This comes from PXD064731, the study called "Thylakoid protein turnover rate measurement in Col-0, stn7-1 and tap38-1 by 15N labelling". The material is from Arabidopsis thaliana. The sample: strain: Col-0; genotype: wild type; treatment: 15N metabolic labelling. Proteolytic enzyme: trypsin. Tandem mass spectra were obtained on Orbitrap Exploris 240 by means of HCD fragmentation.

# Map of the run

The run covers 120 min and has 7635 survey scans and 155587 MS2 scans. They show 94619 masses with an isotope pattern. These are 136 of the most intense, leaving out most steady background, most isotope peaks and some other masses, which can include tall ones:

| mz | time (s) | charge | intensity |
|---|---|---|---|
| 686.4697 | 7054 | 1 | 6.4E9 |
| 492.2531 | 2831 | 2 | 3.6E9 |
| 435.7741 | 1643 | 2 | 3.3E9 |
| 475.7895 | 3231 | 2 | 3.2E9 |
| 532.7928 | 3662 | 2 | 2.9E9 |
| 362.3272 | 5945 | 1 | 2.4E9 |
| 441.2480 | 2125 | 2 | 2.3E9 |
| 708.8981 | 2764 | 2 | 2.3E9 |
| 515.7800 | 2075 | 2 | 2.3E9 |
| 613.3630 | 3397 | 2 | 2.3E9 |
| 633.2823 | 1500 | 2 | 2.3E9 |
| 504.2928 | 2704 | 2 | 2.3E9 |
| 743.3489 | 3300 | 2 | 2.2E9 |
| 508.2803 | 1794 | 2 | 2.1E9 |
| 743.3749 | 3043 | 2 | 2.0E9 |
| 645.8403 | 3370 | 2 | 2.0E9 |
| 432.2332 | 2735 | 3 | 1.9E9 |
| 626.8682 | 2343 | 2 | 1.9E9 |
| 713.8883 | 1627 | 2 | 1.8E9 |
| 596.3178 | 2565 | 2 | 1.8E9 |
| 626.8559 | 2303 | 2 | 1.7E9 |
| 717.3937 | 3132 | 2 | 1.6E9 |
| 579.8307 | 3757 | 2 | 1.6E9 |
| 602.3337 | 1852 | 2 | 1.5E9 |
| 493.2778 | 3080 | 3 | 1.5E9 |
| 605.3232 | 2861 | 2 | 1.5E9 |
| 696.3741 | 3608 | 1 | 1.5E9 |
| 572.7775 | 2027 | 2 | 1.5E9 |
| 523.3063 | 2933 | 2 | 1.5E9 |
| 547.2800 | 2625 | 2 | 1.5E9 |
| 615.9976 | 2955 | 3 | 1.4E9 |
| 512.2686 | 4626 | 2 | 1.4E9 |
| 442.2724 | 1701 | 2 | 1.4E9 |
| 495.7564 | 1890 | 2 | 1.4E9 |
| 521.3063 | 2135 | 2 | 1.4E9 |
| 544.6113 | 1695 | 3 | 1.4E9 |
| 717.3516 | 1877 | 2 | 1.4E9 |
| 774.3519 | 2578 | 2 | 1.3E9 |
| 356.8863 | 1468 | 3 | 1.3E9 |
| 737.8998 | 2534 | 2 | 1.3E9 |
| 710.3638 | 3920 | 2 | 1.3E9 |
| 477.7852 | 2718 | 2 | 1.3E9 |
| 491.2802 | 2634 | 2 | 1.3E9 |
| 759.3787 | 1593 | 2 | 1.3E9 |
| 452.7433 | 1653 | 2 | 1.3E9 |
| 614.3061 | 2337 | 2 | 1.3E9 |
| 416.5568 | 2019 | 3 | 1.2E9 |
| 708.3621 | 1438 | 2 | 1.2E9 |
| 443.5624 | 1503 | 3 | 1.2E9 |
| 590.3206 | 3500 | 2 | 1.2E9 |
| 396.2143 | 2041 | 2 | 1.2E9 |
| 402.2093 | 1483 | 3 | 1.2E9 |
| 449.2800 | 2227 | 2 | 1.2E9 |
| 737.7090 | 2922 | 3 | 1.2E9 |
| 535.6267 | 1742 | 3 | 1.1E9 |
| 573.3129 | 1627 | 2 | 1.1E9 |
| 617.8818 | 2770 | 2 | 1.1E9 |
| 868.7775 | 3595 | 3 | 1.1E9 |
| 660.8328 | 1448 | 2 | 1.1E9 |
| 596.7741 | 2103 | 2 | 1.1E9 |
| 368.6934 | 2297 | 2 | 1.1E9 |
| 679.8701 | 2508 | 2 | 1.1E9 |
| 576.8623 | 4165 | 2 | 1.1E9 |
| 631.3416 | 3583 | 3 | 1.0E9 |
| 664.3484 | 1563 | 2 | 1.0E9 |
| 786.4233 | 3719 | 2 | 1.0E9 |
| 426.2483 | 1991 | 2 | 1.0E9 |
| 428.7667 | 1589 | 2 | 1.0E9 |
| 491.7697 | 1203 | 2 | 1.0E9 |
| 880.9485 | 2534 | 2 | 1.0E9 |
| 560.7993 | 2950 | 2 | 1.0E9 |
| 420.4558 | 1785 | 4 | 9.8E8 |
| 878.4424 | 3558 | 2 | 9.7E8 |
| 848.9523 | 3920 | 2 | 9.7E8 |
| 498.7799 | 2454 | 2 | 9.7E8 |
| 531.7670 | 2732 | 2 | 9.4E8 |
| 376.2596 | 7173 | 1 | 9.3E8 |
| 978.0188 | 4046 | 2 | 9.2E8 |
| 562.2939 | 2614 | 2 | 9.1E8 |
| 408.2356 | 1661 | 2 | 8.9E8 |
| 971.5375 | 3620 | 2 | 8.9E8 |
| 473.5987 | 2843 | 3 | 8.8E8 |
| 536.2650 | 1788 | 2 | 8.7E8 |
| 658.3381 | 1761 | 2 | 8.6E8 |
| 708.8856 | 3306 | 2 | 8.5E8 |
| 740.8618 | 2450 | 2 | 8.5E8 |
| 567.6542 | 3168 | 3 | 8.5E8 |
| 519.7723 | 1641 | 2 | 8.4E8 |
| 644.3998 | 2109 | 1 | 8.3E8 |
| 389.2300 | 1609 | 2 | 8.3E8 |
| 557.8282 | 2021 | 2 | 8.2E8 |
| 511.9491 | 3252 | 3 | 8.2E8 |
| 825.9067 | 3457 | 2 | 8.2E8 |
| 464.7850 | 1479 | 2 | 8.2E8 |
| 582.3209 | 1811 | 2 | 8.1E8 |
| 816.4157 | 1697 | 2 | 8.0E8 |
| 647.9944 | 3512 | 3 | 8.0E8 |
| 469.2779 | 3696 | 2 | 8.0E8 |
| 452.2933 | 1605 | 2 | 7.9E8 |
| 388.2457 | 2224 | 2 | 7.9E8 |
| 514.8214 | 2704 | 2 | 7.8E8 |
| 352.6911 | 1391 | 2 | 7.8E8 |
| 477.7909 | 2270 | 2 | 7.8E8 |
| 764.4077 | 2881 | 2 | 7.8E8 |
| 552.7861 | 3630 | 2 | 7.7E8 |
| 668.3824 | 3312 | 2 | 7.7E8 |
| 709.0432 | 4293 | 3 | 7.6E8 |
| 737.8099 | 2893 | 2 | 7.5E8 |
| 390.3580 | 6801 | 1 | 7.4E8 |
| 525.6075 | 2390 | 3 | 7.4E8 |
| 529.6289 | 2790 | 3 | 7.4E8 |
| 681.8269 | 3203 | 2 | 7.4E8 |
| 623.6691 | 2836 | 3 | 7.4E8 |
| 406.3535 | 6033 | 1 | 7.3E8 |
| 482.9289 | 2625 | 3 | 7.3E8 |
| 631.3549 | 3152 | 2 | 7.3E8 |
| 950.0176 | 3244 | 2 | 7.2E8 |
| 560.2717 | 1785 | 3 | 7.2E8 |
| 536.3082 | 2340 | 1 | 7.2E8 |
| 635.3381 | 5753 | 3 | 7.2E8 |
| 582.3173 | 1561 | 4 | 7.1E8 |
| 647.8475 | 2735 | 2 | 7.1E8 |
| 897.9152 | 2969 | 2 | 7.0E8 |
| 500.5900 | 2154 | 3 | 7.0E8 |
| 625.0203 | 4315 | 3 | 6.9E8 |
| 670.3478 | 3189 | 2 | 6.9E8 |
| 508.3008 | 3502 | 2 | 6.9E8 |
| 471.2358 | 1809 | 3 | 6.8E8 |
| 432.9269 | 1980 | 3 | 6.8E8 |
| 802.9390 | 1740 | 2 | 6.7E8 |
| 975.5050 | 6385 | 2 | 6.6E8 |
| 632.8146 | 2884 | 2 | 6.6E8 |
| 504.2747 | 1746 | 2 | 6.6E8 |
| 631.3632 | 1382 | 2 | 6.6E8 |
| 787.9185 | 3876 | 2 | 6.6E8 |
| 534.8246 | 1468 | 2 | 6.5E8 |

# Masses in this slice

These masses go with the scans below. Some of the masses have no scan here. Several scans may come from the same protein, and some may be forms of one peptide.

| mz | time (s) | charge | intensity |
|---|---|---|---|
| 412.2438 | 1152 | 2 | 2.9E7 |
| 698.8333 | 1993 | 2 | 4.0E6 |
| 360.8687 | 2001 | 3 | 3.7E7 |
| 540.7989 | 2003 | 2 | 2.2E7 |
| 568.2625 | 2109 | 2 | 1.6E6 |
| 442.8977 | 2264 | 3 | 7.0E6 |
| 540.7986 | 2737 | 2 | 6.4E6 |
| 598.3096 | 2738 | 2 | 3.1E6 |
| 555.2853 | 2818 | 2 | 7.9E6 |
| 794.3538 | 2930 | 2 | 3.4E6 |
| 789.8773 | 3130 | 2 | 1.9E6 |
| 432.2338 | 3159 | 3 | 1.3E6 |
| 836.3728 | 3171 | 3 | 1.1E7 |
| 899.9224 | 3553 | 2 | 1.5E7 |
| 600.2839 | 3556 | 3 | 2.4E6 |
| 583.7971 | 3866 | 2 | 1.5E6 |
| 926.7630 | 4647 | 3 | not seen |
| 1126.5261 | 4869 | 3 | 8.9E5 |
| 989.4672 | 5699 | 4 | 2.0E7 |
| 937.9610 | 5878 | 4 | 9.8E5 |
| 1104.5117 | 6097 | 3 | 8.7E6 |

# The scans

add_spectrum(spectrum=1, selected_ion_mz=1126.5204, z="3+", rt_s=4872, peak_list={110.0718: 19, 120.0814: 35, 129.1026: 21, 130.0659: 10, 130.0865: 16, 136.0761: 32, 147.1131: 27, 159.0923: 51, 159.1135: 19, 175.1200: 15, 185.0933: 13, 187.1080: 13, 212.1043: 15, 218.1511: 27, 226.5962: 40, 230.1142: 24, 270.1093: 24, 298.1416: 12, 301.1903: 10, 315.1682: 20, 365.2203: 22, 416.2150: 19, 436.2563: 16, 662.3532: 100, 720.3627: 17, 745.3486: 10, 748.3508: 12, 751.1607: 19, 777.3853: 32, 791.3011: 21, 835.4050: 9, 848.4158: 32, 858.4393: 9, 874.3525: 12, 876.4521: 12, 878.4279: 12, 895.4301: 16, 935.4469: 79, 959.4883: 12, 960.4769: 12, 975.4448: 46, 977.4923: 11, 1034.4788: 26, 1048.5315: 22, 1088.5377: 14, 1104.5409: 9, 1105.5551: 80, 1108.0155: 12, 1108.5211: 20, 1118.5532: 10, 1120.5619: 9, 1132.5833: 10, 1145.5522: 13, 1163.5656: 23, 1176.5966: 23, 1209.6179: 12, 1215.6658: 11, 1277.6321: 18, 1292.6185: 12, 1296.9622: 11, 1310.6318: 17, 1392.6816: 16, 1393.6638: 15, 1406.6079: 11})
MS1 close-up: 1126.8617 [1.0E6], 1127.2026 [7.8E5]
First choice: SVQTPSYLTGEFPGDYGWDTAGLSADPEAFAK (99%)
Source protein: Chlorophyll a-b binding protein 3, chloroplastic (LHCB3, Q9S7M0)
Peak annotations: [(147.1131, "y1"), (218.1511, "y2"), (365.2203, "y3"), (436.2563, "y4"), (662.3532, "y6"), (777.3853, "y7"), (848.4158, "y8"), (935.4469, "y9"), (1048.5315, "y10"), (1105.5551, "y11"), (1176.5966, "y12"), (1277.6321, "y13"), (1392.6816, "y14"), (1034.4788, "y20++"), (1108.0155, "y21++"), (187.1080, "b2"), (315.1682, "b3"), (416.2150, "b4"), (876.4521, "b8"), (977.4923, "b9"), (1163.5656, "b11"), (1310.6318, "b12"), (129.1026, "y1-H2O"), (130.0865, "y1-NH3"), (1088.5377, "y11-NH3"), (298.1416, "b3-NH3"), (745.3486, "b7-H2O"), (858.4393, "b8-H2O"), (959.4883, "b9-H2O"), (960.4769, "b9-NH3"), (1145.5522, "b11-H2O"), (1292.6185, "b12-H2O"), (159.1135, "a2"), (185.0933, "internal-PS"), (212.1043, "internal-QT-H2O"), (230.1142, "internal-QT"), (270.1093, "internal-PGD"), (120.0814, "F immonium"), (136.0761, "Y immonium"), (159.0923, "W immonium"), (1108.5211, "y21++ iso1")]

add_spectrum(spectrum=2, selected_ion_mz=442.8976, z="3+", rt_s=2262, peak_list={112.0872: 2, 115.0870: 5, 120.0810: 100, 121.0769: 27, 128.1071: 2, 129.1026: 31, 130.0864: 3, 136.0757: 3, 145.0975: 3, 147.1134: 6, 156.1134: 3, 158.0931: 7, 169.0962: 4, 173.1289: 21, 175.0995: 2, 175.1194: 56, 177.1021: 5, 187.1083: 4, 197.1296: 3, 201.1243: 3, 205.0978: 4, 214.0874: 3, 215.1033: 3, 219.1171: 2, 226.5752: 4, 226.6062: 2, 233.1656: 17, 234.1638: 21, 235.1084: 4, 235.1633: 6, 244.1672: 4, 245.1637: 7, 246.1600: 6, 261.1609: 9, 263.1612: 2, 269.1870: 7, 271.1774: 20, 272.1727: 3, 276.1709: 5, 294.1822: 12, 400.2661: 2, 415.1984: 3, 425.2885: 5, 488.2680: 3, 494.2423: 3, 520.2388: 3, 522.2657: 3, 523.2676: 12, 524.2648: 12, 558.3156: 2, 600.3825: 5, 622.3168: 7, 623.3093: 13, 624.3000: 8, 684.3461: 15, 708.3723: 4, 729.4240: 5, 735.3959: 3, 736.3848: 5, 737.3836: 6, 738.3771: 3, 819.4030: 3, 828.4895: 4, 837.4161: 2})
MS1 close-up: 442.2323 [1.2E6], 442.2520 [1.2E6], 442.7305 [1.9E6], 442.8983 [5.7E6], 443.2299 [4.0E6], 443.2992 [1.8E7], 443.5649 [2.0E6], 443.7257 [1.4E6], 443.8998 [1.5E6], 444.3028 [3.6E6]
First choice: VDFKEPVW[+31.9898]FK (75%)
Source protein: Chlorophyll a-b binding protein 3, chloroplastic (LHCB3, Q9S7M0), if the peptide is right
Peak annotations: [(147.1134, "y1"), (294.1822, "y2"), (708.3723, "y5"), (837.4161, "y6"), (215.1033, "b2"), (129.1026, "y1-H2O"), (130.0864, "y1-NH3"), (276.1709, "y2-H2O"), (494.2423, "y3-H2O"), (819.4030, "y6-H2O"), (187.1083, "a2"), (415.1984, "internal-PVW[+31.9898]"), (520.2388, "internal-DFKE"), (120.0810, "F immonium")]

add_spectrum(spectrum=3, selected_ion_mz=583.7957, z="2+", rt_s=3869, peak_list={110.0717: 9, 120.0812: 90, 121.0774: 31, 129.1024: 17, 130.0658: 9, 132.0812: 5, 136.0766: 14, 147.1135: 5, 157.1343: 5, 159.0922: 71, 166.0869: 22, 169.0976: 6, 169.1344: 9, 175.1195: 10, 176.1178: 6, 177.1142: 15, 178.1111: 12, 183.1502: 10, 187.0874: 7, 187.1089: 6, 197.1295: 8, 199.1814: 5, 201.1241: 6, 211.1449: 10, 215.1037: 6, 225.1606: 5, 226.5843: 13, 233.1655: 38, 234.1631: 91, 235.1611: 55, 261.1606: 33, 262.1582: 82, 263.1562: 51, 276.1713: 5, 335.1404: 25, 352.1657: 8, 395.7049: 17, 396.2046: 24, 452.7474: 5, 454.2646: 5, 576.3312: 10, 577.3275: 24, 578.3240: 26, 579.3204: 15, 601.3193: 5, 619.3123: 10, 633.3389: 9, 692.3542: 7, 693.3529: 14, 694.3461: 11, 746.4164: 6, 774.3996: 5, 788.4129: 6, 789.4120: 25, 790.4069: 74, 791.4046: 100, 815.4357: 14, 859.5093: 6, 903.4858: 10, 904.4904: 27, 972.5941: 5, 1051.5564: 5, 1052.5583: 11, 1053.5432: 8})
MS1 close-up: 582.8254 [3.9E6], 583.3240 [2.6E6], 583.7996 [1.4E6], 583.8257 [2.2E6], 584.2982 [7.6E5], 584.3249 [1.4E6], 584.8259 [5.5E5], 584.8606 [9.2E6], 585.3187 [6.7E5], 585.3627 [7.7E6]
First choice: VDFKEPVWF (55%)
Source protein: Chlorophyll a-b binding protein 3, chloroplastic (LHCB3, Q9S7M0), if the peptide is right
Peak annotations: [(166.0869, "y1"), (352.1657, "y2"), (215.1037, "b2"), (619.3123, "b5"), (815.4357, "b7"), (187.1089, "a2"), (120.0812, "F immonium"), (159.0922, "W immonium")]

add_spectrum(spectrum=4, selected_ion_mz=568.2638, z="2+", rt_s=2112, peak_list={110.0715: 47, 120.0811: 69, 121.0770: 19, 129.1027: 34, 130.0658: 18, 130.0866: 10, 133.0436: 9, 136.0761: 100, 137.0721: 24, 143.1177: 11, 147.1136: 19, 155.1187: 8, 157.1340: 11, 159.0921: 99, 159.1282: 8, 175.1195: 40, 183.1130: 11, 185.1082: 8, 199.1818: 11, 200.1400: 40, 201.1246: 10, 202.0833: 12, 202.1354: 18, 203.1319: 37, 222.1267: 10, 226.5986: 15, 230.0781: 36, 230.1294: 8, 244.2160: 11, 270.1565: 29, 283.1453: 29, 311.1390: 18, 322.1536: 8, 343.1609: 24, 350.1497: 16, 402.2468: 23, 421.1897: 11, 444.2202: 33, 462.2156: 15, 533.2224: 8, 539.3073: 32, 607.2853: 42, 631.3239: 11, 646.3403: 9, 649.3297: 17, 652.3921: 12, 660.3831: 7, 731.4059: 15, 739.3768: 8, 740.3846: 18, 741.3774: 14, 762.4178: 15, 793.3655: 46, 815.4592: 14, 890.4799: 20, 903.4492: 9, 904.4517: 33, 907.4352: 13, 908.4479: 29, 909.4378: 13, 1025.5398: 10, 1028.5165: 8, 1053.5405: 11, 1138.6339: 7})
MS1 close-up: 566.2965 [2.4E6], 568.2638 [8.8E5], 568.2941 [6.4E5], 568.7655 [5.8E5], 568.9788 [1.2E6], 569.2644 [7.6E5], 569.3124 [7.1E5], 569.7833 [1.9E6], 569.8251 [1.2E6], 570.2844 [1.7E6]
First choice: NDLWYGPDR (99%)
Source protein: Chlorophyll a-b binding protein 3, chloroplastic (LHCB3, Q9S7M0)
Peak annotations: [(175.1195, "y1"), (444.2202, "y4"), (607.2853, "y5"), (793.3655, "y6"), (230.0781, "b2"), (343.1609, "b3"), (202.0833, "a2"), (136.0761, "Y immonium"), (159.0921, "W immonium")]

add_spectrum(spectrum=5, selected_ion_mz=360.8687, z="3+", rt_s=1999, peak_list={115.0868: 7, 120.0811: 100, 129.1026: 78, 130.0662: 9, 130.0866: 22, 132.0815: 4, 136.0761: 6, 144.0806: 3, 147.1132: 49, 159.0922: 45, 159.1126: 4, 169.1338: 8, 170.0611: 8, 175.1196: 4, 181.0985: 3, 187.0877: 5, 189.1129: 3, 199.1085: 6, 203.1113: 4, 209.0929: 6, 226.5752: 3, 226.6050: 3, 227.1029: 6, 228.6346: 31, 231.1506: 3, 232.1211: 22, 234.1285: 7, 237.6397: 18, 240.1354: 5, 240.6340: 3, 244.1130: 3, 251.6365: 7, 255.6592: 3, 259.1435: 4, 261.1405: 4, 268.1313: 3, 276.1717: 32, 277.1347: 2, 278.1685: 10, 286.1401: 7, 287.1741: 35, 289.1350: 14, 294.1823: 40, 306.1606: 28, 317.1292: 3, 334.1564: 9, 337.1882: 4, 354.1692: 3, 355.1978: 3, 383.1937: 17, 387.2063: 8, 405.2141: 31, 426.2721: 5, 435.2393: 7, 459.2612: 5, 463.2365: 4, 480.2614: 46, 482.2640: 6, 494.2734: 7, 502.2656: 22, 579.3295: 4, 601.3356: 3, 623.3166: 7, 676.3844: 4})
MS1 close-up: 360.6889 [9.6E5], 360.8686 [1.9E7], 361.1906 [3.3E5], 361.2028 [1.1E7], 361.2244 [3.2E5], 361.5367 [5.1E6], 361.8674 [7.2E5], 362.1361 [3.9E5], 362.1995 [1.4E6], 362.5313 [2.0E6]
First choice: FKEPVWFK (99%)
Source protein: Chlorophyll a-b binding protein 3, chloroplastic (LHCB3, Q9S7M0)
Peak annotations: [(147.1132, "y1"), (294.1823, "y2"), (480.2614, "y3"), (240.6340, "y3++"), (579.3295, "y4"), (676.3844, "y5"), (276.1717, "b2"), (405.2141, "b3"), (203.1113, "b3++"), (502.2656, "b4"), (251.6365, "b4++"), (601.3356, "b5"), (129.1026, "y1-H2O"), (130.0866, "y1-NH3"), (463.2365, "y3-NH3"), (232.1211, "y3-NH3++"), (259.1435, "b2-NH3"), (387.2063, "b3-H2O"), (199.1085, "internal-EP-CO"), (209.0929, "internal-EP-H2O"), (227.1029, "internal-EP"), (306.1606, "internal-WF-CO"), (334.1564, "internal-WF"), (337.1882, "internal-KEP-H2O"), (355.1978, "internal-KEP"), (120.0811, "F immonium"), (159.0922, "W immonium")]

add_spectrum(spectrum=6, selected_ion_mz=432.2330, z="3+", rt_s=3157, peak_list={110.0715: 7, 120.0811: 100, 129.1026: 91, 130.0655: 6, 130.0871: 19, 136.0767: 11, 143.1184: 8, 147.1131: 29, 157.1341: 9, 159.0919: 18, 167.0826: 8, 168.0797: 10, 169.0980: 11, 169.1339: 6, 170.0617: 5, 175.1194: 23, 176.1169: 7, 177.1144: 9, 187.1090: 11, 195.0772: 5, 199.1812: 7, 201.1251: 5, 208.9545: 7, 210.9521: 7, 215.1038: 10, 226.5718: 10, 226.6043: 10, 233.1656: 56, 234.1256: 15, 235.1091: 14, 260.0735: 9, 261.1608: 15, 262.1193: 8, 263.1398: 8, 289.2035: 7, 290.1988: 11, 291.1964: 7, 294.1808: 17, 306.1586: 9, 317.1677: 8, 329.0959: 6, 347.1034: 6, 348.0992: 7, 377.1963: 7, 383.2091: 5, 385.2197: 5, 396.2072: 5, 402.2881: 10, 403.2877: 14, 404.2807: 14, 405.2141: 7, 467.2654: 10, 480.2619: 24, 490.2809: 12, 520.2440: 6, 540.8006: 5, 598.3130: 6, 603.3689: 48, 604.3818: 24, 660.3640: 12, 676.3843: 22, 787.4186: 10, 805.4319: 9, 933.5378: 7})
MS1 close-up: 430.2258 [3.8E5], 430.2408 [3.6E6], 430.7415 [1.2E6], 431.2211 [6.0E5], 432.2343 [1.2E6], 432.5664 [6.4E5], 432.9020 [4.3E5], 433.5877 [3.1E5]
Against scan 5, this peptide measures about 214.09 Da heavier. The peaks in common include scan 5's y1, y2, y3 and y5.
First choice: VDFKEPVWFK (99%)
Source protein: Chlorophyll a-b binding protein 3, chloroplastic (LHCB3, Q9S7M0)
Peak annotations: [(147.1131, "y1"), (294.1808, "y2"), (480.2619, "y3"), (676.3843, "y5"), (805.4319, "y6"), (467.2654, "y7++"), (540.8006, "y8++"), (598.3130, "y9++"), (215.1038, "b2"), (129.1026, "y1-H2O"), (130.0871, "y1-NH3"), (787.4186, "y6-H2O"), (187.1090, "a2"), (383.2091, "internal-PVW"), (405.2141, "internal-FKE"), (520.2440, "internal-DFKE"), (120.0811, "F immonium"), (159.0919, "W immonium")]

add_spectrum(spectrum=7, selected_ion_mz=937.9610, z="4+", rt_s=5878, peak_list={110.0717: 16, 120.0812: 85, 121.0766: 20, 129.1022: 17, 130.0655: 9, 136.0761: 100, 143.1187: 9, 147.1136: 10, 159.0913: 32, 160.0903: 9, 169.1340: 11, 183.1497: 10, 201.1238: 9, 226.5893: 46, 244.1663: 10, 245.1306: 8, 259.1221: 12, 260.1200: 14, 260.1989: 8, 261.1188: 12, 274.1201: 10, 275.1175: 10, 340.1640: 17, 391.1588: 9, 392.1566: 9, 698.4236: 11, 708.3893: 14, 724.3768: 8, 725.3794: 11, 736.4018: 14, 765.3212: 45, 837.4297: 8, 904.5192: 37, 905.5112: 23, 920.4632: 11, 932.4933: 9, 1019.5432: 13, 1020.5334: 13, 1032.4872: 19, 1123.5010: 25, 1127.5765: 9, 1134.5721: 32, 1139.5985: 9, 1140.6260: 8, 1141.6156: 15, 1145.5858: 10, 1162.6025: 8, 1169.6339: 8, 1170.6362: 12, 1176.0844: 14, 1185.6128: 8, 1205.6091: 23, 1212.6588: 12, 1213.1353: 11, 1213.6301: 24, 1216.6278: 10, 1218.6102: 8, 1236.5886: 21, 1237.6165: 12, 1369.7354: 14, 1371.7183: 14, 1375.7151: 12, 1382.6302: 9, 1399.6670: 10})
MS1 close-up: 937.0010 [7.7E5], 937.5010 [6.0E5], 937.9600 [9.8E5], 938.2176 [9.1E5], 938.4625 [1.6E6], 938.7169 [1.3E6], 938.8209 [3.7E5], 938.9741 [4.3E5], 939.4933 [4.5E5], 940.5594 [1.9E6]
First choice: INGLDGVGEGND[-18.0106]LYPGGQYFDPLGLADDPVTFAELK (15%) / INGLD[-18.0106]GVGEGNDLYPGGQYFDPLGLADDPVTFAELK (15%)
Source protein: Chlorophyll a-b binding protein 3, chloroplastic (LHCB3, Q9S7M0), if the peptide is right
Peak annotations under the best match: [(147.1136, "y1"), (260.1989, "y2"), (708.3893, "y6"), (904.5192, "y8"), (1019.5432, "y9"), (1134.5721, "y10"), (1205.6091, "y11"), (1375.7151, "y13"), (1123.5010, "b12"), (1236.5886, "b13"), (1399.6670, "b14"), (129.1022, "y1-H2O"), (1382.6302, "b14-NH3"), (340.1640, "internal-PGGQ"), (120.0812, "F immonium"), (136.0761, "Y immonium")]

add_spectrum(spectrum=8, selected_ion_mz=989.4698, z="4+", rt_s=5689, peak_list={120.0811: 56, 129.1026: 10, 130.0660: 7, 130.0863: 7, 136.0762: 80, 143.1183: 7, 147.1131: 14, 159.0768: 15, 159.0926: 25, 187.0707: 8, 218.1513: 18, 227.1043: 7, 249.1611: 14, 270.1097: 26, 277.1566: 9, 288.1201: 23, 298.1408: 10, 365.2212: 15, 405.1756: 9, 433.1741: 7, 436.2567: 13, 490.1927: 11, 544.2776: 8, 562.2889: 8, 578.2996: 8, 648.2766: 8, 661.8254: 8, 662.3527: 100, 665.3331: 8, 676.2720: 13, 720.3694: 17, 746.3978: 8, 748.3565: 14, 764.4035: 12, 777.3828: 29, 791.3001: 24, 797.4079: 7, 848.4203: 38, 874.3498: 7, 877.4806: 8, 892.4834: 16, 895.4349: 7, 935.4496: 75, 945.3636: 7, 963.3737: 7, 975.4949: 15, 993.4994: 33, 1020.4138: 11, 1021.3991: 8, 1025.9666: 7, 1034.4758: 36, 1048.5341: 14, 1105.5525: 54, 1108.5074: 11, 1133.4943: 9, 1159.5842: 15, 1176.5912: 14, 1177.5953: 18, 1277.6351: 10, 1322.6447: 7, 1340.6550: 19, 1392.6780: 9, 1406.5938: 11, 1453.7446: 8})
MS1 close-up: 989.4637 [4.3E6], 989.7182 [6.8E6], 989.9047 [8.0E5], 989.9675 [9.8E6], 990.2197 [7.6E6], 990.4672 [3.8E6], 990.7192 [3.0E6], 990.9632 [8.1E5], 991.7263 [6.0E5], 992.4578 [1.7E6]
Compared with scan 1, the neutral mass is about 577.31 Da heavier. The peaks in common include scan 1's y8, y9, y10, y11, y12, y13, y14 and y20++. Shifted by that mass: that scan's b2 to 764.4035 (b7 here), b8 to 1453.7446 (b13 here).
First choice: YLGPFSVQTPSYLTGEFPGDYGWDTAGLSADPEAFAK (99%)
Source protein: Chlorophyll a-b binding protein 3, chloroplastic (LHCB3, Q9S7M0)
Peak annotations: [(147.1131, "y1"), (218.1513, "y2"), (365.2212, "y3"), (436.2567, "y4"), (662.3527, "y6"), (777.3828, "y7"), (848.4203, "y8"), (935.4496, "y9"), (1048.5341, "y10"), (1105.5525, "y11"), (1176.5912, "y12"), (1277.6351, "y13"), (1392.6780, "y14"), (1034.4758, "y20++"), (277.1566, "b2"), (578.2996, "b5"), (665.3331, "b6"), (764.4035, "b7"), (993.4994, "b9"), (1177.5953, "b11"), (1340.6550, "b12"), (1453.7446, "b13"), (129.1026, "y1-H2O"), (130.0863, "y1-NH3"), (544.2776, "y11-H2O++"), (1025.9666, "y20-NH3++"), (746.3978, "b7-H2O"), (975.4949, "b9-H2O"), (1159.5842, "b11-H2O"), (1322.6447, "b12-H2O"), (249.1611, "a2"), (159.0768, "internal-TG"), (187.0707, "internal-GE"), (227.1043, "internal-PE"), (270.1097, "internal-PGD"), (288.1201, "internal-TGE"), (298.1408, "internal-PEA"), (433.1741, "internal-PGDY"), (490.1927, "internal-PGDYG"), (562.2889, "internal-PSYLT"), (676.2720, "internal-PGDYGW"), (120.0811, "F immonium"), (136.0762, "Y immonium"), (159.0926, "W immonium")]

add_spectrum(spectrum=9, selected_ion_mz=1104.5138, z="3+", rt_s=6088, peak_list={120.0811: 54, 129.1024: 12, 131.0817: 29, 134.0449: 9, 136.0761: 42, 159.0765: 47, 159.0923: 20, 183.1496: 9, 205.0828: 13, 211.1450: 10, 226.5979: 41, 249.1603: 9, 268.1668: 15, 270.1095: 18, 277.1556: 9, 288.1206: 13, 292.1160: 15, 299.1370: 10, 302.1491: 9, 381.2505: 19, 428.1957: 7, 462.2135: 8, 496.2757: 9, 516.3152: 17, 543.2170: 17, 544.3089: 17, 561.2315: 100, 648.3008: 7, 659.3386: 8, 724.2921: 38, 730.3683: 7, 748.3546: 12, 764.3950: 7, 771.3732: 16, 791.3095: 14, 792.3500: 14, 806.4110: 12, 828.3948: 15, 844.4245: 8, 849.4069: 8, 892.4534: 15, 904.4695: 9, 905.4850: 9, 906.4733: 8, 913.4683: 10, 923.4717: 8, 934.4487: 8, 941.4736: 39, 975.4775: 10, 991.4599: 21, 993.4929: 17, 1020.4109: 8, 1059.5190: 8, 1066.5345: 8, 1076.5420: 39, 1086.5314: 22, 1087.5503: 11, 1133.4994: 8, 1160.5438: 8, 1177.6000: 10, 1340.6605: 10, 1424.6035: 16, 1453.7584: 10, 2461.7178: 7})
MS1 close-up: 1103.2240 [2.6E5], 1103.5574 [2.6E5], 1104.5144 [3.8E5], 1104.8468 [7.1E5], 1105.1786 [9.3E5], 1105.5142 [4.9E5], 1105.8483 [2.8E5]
Against scan 8, the neutral mass is about 643.33 Da lighter. Recurring here: scan 8's b2, b7, b9, b11, b12 and b13. Moved by the same mass: scan 8's y8 to 205.0828 (y2 here), y9 to 292.1160 (y3 here), y11 to 462.2135 (y5 here).
First choice: YLGPFSVQTPSYLTGEFPGDYGWDTAGLSAD (90%)
Source protein: Chlorophyll a-b binding protein 3, chloroplastic (LHCB3, Q9S7M0)
Peak annotations: [(134.0449, "y1"), (205.0828, "y2"), (292.1160, "y3"), (462.2135, "y5"), (1424.6035, "y14"), (277.1556, "b2"), (764.3950, "b7"), (892.4534, "b8"), (993.4929, "b9"), (1177.6000, "b11"), (1340.6605, "b12"), (1453.7584, "b13"), (975.4775, "b9-H2O"), (1160.5438, "b11-NH3"), (249.1603, "a2"), (268.1668, "internal-LGP"), (270.1095, "internal-PGD"), (288.1206, "internal-TGE"), (302.1491, "internal-GPF"), (120.0811, "F immonium"), (136.0761, "Y immonium"), (159.0923, "W immonium")]

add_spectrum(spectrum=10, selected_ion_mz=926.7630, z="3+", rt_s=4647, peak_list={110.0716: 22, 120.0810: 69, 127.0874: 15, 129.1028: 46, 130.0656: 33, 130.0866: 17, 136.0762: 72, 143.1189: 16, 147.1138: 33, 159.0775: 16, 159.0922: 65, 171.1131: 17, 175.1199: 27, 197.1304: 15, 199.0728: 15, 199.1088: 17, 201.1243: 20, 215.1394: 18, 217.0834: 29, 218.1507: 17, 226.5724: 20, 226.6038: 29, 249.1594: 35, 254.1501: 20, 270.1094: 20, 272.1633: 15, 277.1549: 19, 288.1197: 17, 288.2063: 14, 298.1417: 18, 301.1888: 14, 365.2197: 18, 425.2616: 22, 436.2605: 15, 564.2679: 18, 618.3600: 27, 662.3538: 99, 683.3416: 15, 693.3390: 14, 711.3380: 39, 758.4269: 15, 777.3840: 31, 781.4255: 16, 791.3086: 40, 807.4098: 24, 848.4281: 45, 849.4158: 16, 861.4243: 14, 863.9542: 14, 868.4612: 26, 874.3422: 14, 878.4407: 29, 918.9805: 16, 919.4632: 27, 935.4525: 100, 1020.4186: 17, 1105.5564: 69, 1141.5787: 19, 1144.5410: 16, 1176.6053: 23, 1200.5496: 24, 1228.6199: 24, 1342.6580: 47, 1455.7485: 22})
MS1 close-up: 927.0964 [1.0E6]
Against scan 1, the neutral mass is about 599.27 Da lighter. Shared peaks include scan 1's y3, y4, y6, y7, y8, y9, y11 and y12.
First choice: YLTGEFPGDYGWDTAGLSADPEAFAK (99%)
Source protein: Chlorophyll a-b binding protein 3, chloroplastic (LHCB3, Q9S7M0)
Peak annotations: [(147.1138, "y1"), (218.1507, "y2"), (365.2197, "y3"), (436.2605, "y4"), (662.3538, "y6"), (777.3840, "y7"), (848.4281, "y8"), (935.4525, "y9"), (1105.5564, "y11"), (1176.6053, "y12"), (277.1549, "b2"), (564.2679, "b5"), (711.3380, "b6"), (129.1028, "y1-H2O"), (130.0866, "y1-NH3"), (201.1243, "y2-NH3"), (249.1594, "a2"), (683.3416, "a6"), (143.1189, "internal-GL-CO"), (159.0775, "internal-TG"), (171.1131, "internal-GL"), (197.1304, "internal-LT-H2O"), (199.0728, "internal-DT-H2O"), (215.1394, "internal-LT"), (217.0834, "internal-DT"), (254.1501, "internal-LTG-H2O"), (270.1094, "internal-PGD"), (272.1633, "internal-LTG"), (288.1197, "internal-TGE"), (298.1417, "internal-PEA"), (120.0810, "F immonium"), (136.0762, "Y immonium"), (159.0922, "W immonium")]

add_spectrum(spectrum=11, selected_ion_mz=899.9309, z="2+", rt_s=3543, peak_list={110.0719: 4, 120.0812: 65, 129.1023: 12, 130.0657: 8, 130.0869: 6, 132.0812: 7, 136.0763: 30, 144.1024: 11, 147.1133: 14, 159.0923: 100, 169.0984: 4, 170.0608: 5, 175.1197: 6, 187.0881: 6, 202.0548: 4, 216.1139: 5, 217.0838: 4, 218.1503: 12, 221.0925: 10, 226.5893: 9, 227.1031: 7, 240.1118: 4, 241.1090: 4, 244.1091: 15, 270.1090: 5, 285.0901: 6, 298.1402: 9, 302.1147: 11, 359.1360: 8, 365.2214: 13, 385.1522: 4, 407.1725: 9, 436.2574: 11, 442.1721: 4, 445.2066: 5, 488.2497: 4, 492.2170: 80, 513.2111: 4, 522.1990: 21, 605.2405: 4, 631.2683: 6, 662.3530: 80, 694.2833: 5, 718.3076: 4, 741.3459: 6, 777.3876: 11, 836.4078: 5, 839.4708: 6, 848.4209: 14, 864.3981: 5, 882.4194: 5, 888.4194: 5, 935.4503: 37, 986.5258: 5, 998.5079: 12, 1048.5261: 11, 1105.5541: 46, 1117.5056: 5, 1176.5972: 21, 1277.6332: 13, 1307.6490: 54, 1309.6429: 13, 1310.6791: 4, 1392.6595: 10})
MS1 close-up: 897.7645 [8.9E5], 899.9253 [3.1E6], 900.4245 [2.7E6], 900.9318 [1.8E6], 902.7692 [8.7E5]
Relative to scan 10, this peptide measures about 979.42 Da lighter. Shared peaks include that scan's y3, y4, y6, y7, y8, y9, y11 and y12.
First choice: YGWDTAGLSADPEAFAK (99%)
Source protein: Chlorophyll a-b binding protein 3, chloroplastic (LHCB3, Q9S7M0)
Peak annotations: [(147.1133, "y1"), (218.1503, "y2"), (365.2214, "y3"), (436.2574, "y4"), (662.3530, "y6"), (777.3876, "y7"), (848.4209, "y8"), (935.4503, "y9"), (1048.5261, "y10"), (1105.5541, "y11"), (1176.5972, "y12"), (1277.6332, "y13"), (1392.6595, "y14"), (221.0925, "b2"), (407.1725, "b3"), (522.1990, "b4"), (694.2833, "b6"), (864.3981, "b8"), (129.1023, "y1-H2O"), (130.0869, "y1-NH3"), (605.2405, "b5-H2O"), (216.1139, "internal-GW-CO"), (217.0838, "internal-DT"), (227.1031, "internal-PE"), (244.1091, "internal-GW"), (298.1402, "internal-PEA"), (302.1147, "internal-WD"), (359.1360, "internal-GWD"), (445.2066, "internal-PEAF"), (120.0812, "F immonium"), (136.0763, "Y immonium"), (159.0923, "W immonium")]

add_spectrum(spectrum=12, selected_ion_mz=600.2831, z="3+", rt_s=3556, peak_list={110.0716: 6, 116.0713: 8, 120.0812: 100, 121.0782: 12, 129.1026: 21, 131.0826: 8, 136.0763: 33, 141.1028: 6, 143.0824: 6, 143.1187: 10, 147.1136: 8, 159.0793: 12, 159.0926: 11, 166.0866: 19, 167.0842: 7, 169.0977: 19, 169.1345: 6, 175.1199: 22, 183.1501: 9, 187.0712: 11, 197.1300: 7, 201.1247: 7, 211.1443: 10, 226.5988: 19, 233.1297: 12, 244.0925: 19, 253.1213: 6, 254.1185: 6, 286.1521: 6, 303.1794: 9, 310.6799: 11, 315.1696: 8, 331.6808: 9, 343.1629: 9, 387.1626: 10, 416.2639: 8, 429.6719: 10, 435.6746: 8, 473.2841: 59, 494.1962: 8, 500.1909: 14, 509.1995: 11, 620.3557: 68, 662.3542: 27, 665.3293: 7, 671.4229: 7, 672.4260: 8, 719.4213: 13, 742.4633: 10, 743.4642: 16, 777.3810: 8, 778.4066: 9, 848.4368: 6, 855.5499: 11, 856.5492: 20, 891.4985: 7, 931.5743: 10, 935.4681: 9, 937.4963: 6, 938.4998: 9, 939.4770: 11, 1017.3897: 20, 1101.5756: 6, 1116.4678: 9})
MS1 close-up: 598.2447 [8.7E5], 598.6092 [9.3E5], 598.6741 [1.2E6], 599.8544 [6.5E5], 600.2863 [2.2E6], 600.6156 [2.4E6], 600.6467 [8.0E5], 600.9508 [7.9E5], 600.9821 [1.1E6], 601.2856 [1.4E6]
The same neutral mass as scan 11, at another charge and at about the same time. Recurring here: that scan's y1, y6 and y7.
First choice: YGWDTAGLSADPEAFAK (60%)
Source protein: Chlorophyll a-b binding protein 3, chloroplastic (LHCB3, Q9S7M0), if the peptide is right
Peak annotations: [(147.1136, "y1"), (662.3542, "y6"), (331.6808, "y6++"), (777.3810, "y7"), (129.1026, "y1-H2O"), (201.1247, "y2-NH3"), (120.0812, "F immonium"), (136.0763, "Y immonium"), (159.0926, "W immonium")]

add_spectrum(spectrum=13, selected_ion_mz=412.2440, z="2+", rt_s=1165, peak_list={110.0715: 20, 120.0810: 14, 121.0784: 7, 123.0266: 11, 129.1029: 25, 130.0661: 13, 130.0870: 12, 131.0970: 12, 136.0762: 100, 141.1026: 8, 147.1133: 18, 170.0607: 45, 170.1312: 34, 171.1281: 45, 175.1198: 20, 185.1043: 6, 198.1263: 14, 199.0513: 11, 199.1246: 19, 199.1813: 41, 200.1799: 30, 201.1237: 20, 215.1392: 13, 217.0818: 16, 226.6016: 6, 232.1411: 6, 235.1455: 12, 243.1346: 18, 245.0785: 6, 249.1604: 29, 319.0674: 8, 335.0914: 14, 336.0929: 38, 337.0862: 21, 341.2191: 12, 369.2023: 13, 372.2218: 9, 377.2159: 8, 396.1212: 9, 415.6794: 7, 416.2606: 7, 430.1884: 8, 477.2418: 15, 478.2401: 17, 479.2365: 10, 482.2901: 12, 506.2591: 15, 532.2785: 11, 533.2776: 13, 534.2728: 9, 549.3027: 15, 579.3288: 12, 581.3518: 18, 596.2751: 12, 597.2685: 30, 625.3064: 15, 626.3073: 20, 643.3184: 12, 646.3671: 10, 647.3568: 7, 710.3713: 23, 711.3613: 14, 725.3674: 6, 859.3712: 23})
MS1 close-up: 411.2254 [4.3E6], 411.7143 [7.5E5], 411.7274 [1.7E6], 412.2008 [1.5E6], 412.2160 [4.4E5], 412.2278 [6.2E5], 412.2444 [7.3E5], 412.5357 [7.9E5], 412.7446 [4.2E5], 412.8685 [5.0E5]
First choice: LEVIHGR (80%)
Source protein: Chlorophyll a-b binding protein 3, chloroplastic (LHCB3, Q9S7M0), if the peptide is right
Peak annotations: [(175.1198, "y1"), (232.1411, "y2"), (369.2023, "y3"), (482.2901, "y4"), (581.3518, "y5"), (243.1346, "b2"), (215.1392, "a2"), (110.0715, "H immonium")]

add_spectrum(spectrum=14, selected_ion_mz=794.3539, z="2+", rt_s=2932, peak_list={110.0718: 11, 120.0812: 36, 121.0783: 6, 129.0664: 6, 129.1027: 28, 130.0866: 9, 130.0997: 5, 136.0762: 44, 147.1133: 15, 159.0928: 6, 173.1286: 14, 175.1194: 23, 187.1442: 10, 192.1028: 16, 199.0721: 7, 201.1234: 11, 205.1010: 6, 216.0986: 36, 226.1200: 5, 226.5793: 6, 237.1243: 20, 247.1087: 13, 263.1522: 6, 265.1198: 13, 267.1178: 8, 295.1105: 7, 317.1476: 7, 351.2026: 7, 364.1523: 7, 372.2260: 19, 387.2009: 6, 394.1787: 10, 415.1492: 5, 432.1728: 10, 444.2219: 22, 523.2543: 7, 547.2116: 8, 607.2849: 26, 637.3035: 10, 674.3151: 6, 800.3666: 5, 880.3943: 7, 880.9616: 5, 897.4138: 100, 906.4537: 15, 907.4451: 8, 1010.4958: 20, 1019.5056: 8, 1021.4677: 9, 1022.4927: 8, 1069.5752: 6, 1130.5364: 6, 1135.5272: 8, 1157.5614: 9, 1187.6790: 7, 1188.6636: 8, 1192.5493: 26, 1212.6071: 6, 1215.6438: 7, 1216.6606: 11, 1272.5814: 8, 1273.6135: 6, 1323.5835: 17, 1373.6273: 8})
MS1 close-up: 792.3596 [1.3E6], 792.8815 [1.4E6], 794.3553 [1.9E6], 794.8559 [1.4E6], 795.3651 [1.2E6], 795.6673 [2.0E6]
Relative to scan 4, the neutral mass is about 452.18 Da heavier. Recurring here: scan 4's y1, y4 and y5.
First choice: YTMGNDLWYGPDR (99%)
Source protein: Chlorophyll a-b binding protein 3, chloroplastic (LHCB3, Q9S7M0)
Peak annotations: [(175.1194, "y1"), (387.2009, "y3"), (444.2219, "y4"), (607.2849, "y5"), (906.4537, "y7"), (1021.4677, "y8"), (1135.5272, "y9"), (1192.5493, "y10"), (1323.5835, "y11"), (265.1198, "b2"), (247.1087, "b2-H2O"), (237.1243, "a2"), (136.0762, "Y immonium"), (159.0928, "W immonium")]
Likely also present: TNTDFLPYNGDGFK/2 at m/z 794.88, with y1 147.1133, b2 216.0986, b3 317.1476, y3 351.2026, b4 432.1728, y5 523.2543, y7 800.3666, y8 897.4138, y9 1010.4958, y10 1157.5614

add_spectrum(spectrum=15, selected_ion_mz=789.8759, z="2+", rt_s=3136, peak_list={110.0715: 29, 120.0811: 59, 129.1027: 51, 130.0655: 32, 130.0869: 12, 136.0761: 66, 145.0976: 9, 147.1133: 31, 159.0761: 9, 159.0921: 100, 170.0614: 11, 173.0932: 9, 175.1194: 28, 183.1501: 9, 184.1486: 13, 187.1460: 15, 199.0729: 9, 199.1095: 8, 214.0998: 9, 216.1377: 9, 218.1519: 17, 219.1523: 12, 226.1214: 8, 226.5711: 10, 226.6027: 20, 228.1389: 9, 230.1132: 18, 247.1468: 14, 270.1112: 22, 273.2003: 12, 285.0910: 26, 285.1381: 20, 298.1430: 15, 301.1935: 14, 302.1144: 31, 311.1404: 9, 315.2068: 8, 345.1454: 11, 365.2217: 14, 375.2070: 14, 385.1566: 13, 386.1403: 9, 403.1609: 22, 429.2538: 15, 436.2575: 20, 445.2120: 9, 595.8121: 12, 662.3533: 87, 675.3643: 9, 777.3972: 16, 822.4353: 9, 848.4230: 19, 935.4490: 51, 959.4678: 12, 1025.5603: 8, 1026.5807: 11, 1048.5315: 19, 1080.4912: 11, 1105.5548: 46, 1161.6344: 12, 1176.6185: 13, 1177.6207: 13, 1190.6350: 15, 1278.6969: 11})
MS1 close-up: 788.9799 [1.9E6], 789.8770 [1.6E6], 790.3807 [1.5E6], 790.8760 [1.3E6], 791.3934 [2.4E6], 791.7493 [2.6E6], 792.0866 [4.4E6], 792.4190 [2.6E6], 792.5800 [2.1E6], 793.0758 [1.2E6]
Against scan 11, the neutral mass is about 220.11 Da lighter. Recurring here: that scan's y2, y3, y4, y6, y8, y9, y10 and y11.
First choice: WDTAGLSADPEAFAK (99%)
Source protein: Chlorophyll a-b binding protein 3, chloroplastic (LHCB3, Q9S7M0)
Peak annotations: [(147.1133, "y1"), (218.1519, "y2"), (365.2217, "y3"), (436.2575, "y4"), (662.3533, "y6"), (848.4230, "y8"), (935.4490, "y9"), (1048.5315, "y10"), (1105.5548, "y11"), (302.1144, "b2"), (403.1609, "b3"), (129.1027, "y1-H2O"), (130.0869, "y1-NH3"), (145.0976, "internal-TA-CO"), (159.0761, "internal-SA"), (173.0932, "internal-TA"), (230.1132, "internal-TAG"), (298.1430, "internal-PEA"), (445.2120, "internal-PEAF"), (120.0811, "F immonium"), (159.0921, "W immonium")]

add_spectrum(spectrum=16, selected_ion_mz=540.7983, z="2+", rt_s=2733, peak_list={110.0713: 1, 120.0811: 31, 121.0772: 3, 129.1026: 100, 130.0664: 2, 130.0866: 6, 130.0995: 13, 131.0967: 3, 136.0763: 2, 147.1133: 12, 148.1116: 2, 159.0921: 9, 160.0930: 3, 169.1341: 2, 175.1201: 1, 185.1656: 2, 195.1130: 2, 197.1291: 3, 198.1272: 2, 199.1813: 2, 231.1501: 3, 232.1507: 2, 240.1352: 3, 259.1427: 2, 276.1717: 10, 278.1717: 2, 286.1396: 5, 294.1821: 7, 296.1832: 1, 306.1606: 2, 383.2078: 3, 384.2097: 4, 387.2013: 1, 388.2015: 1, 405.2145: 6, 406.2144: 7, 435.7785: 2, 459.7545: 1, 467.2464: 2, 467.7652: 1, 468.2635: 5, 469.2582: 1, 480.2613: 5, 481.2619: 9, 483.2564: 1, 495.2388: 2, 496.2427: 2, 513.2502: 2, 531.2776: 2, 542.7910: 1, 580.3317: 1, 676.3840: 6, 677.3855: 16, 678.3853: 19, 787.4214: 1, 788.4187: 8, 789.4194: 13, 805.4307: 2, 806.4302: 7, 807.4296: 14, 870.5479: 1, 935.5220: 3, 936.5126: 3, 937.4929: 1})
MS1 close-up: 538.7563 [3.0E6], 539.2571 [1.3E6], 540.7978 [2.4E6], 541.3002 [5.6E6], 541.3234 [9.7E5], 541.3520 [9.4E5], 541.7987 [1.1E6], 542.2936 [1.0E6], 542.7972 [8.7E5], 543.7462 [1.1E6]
The same neutral mass as scan 5, at another charge, but 12 min later. Shared peaks include scan 5's b2, b3, y1, y2, y3 and y5.
First choice: FKEPVWFK (98%)
Source protein: Chlorophyll a-b binding protein 3, chloroplastic (LHCB3, Q9S7M0)
Peak annotations: [(147.1133, "y1"), (294.1821, "y2"), (480.2613, "y3"), (676.3840, "y5"), (805.4307, "y6"), (276.1717, "b2"), (405.2145, "b3"), (787.4214, "b6"), (129.1026, "y1-H2O"), (130.0866, "y1-NH3"), (259.1427, "b2-NH3"), (387.2013, "b3-H2O"), (383.2078, "internal-PVW"), (120.0811, "F immonium"), (159.0921, "W immonium")]

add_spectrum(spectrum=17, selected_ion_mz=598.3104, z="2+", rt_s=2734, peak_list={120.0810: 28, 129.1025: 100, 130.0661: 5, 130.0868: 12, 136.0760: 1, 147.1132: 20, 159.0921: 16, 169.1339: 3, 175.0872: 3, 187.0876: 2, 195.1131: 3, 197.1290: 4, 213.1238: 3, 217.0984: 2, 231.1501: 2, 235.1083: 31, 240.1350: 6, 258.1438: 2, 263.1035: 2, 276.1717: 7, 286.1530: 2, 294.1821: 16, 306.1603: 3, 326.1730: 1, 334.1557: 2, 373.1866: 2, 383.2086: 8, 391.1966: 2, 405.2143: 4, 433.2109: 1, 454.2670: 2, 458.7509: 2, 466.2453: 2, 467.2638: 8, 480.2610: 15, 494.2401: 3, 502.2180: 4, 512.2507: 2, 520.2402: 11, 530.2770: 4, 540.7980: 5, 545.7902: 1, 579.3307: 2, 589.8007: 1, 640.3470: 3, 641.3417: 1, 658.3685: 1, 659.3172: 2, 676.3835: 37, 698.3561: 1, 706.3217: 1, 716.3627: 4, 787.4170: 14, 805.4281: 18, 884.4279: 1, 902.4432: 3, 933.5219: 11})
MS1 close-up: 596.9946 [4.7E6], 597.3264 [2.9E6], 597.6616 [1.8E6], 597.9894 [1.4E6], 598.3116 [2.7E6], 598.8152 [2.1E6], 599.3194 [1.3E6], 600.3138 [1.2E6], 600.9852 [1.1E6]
Against scan 6, this peptide measures about 99.07 Da lighter. Shared peaks include that scan's y1, y2, y3, y5, y6, y7++ and y8++.
First choice: DFKEPVWFK (99%)
Source protein: Chlorophyll a-b binding protein 3, chloroplastic (LHCB3, Q9S7M0)
Peak annotations: [(147.1132, "y1"), (294.1821, "y2"), (480.2610, "y3"), (579.3307, "y4"), (676.3835, "y5"), (805.4281, "y6"), (933.5219, "y7"), (467.2638, "y7++"), (540.7980, "y8++"), (263.1035, "b2"), (391.1966, "b3"), (520.2402, "b4"), (716.3627, "b6"), (902.4432, "b7"), (129.1025, "y1-H2O"), (130.0868, "y1-NH3"), (276.1717, "y2-H2O"), (787.4170, "y6-H2O"), (458.7509, "y7-NH3++"), (373.1866, "b3-H2O"), (698.3561, "b6-H2O"), (884.4279, "b7-H2O"), (235.1083, "a2"), (589.8007, "precursor-NH3++"), (169.1339, "internal-PV-CO"), (197.1290, "internal-PV"), (240.1350, "internal-KE-H2O"), (258.1438, "internal-KE"), (306.1603, "internal-WF-CO"), (326.1730, "internal-EPV"), (334.1557, "internal-WF"), (383.2086, "internal-PVW"), (405.2143, "internal-FKE"), (454.2670, "internal-KEPV"), (512.2507, "internal-EPVW"), (530.2770, "internal-PVWF"), (120.0810, "F immonium"), (159.0921, "W immonium")]

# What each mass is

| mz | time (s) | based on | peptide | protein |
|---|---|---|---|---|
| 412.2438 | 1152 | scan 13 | LEVIHGR (uncertain) | LHCB3, if the peptide is right |
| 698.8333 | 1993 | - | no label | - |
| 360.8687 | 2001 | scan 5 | FKEPVWFK | LHCB3 |
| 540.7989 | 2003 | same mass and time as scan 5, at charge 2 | FKEPVWFK | LHCB3 |
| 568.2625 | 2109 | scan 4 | NDLWYGPDR | LHCB3 |
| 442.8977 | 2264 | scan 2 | VDFKEPVW[+31.9898]FK (uncertain) | LHCB3, if the peptide is right |
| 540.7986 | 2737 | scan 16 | FKEPVWFK | LHCB3 |
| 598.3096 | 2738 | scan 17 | DFKEPVWFK | LHCB3 |
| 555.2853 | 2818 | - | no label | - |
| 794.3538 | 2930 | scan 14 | YTMGNDLWYGPDR | LHCB3 |
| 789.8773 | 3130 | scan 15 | WDTAGLSADPEAFAK | LHCB3 |
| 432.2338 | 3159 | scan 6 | VDFKEPVWFK | LHCB3 |
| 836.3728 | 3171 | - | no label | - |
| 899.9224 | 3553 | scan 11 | YGWDTAGLSADPEAFAK | LHCB3 |
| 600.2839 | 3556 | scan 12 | YGWDTAGLSADPEAFAK (uncertain) | LHCB3, if the peptide is right |
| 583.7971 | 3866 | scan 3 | VDFKEPVWF (uncertain) | LHCB3, if the peptide is right |
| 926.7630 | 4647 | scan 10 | YLTGEFPGDYGWDTAGLSADPEAFAK | LHCB3 |
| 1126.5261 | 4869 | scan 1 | SVQTPSYLTGEFPGDYGWDTAGLSADPEAFAK | LHCB3 |
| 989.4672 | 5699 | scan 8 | YLGPFSVQTPSYLTGEFPGDYGWDTAGLSADPEAFAK | LHCB3 |
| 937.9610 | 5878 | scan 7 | INGLDGVGEGND[-18.0106]LYPGGQYFDPLGLADDPVTFAELK (only a guess) | LHCB3, if the peptide is right |
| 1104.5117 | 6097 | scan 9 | YLGPFSVQTPSYLTGEFPGDYGWDTAGLSAD | LHCB3 |

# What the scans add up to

- Scans 1, 4, 5, 6, 8, 9, 10, 11, 14, 15, 16 and 17: 11 peptides of Chlorophyll a-b binding protein 3, chloroplastic (LHCB3, Q9S7M0). These scans cover residues 40-52, 55-91 and 122-131 of its 265 residues. Scans 2, 3, 7, 12 and 13 may belong here too.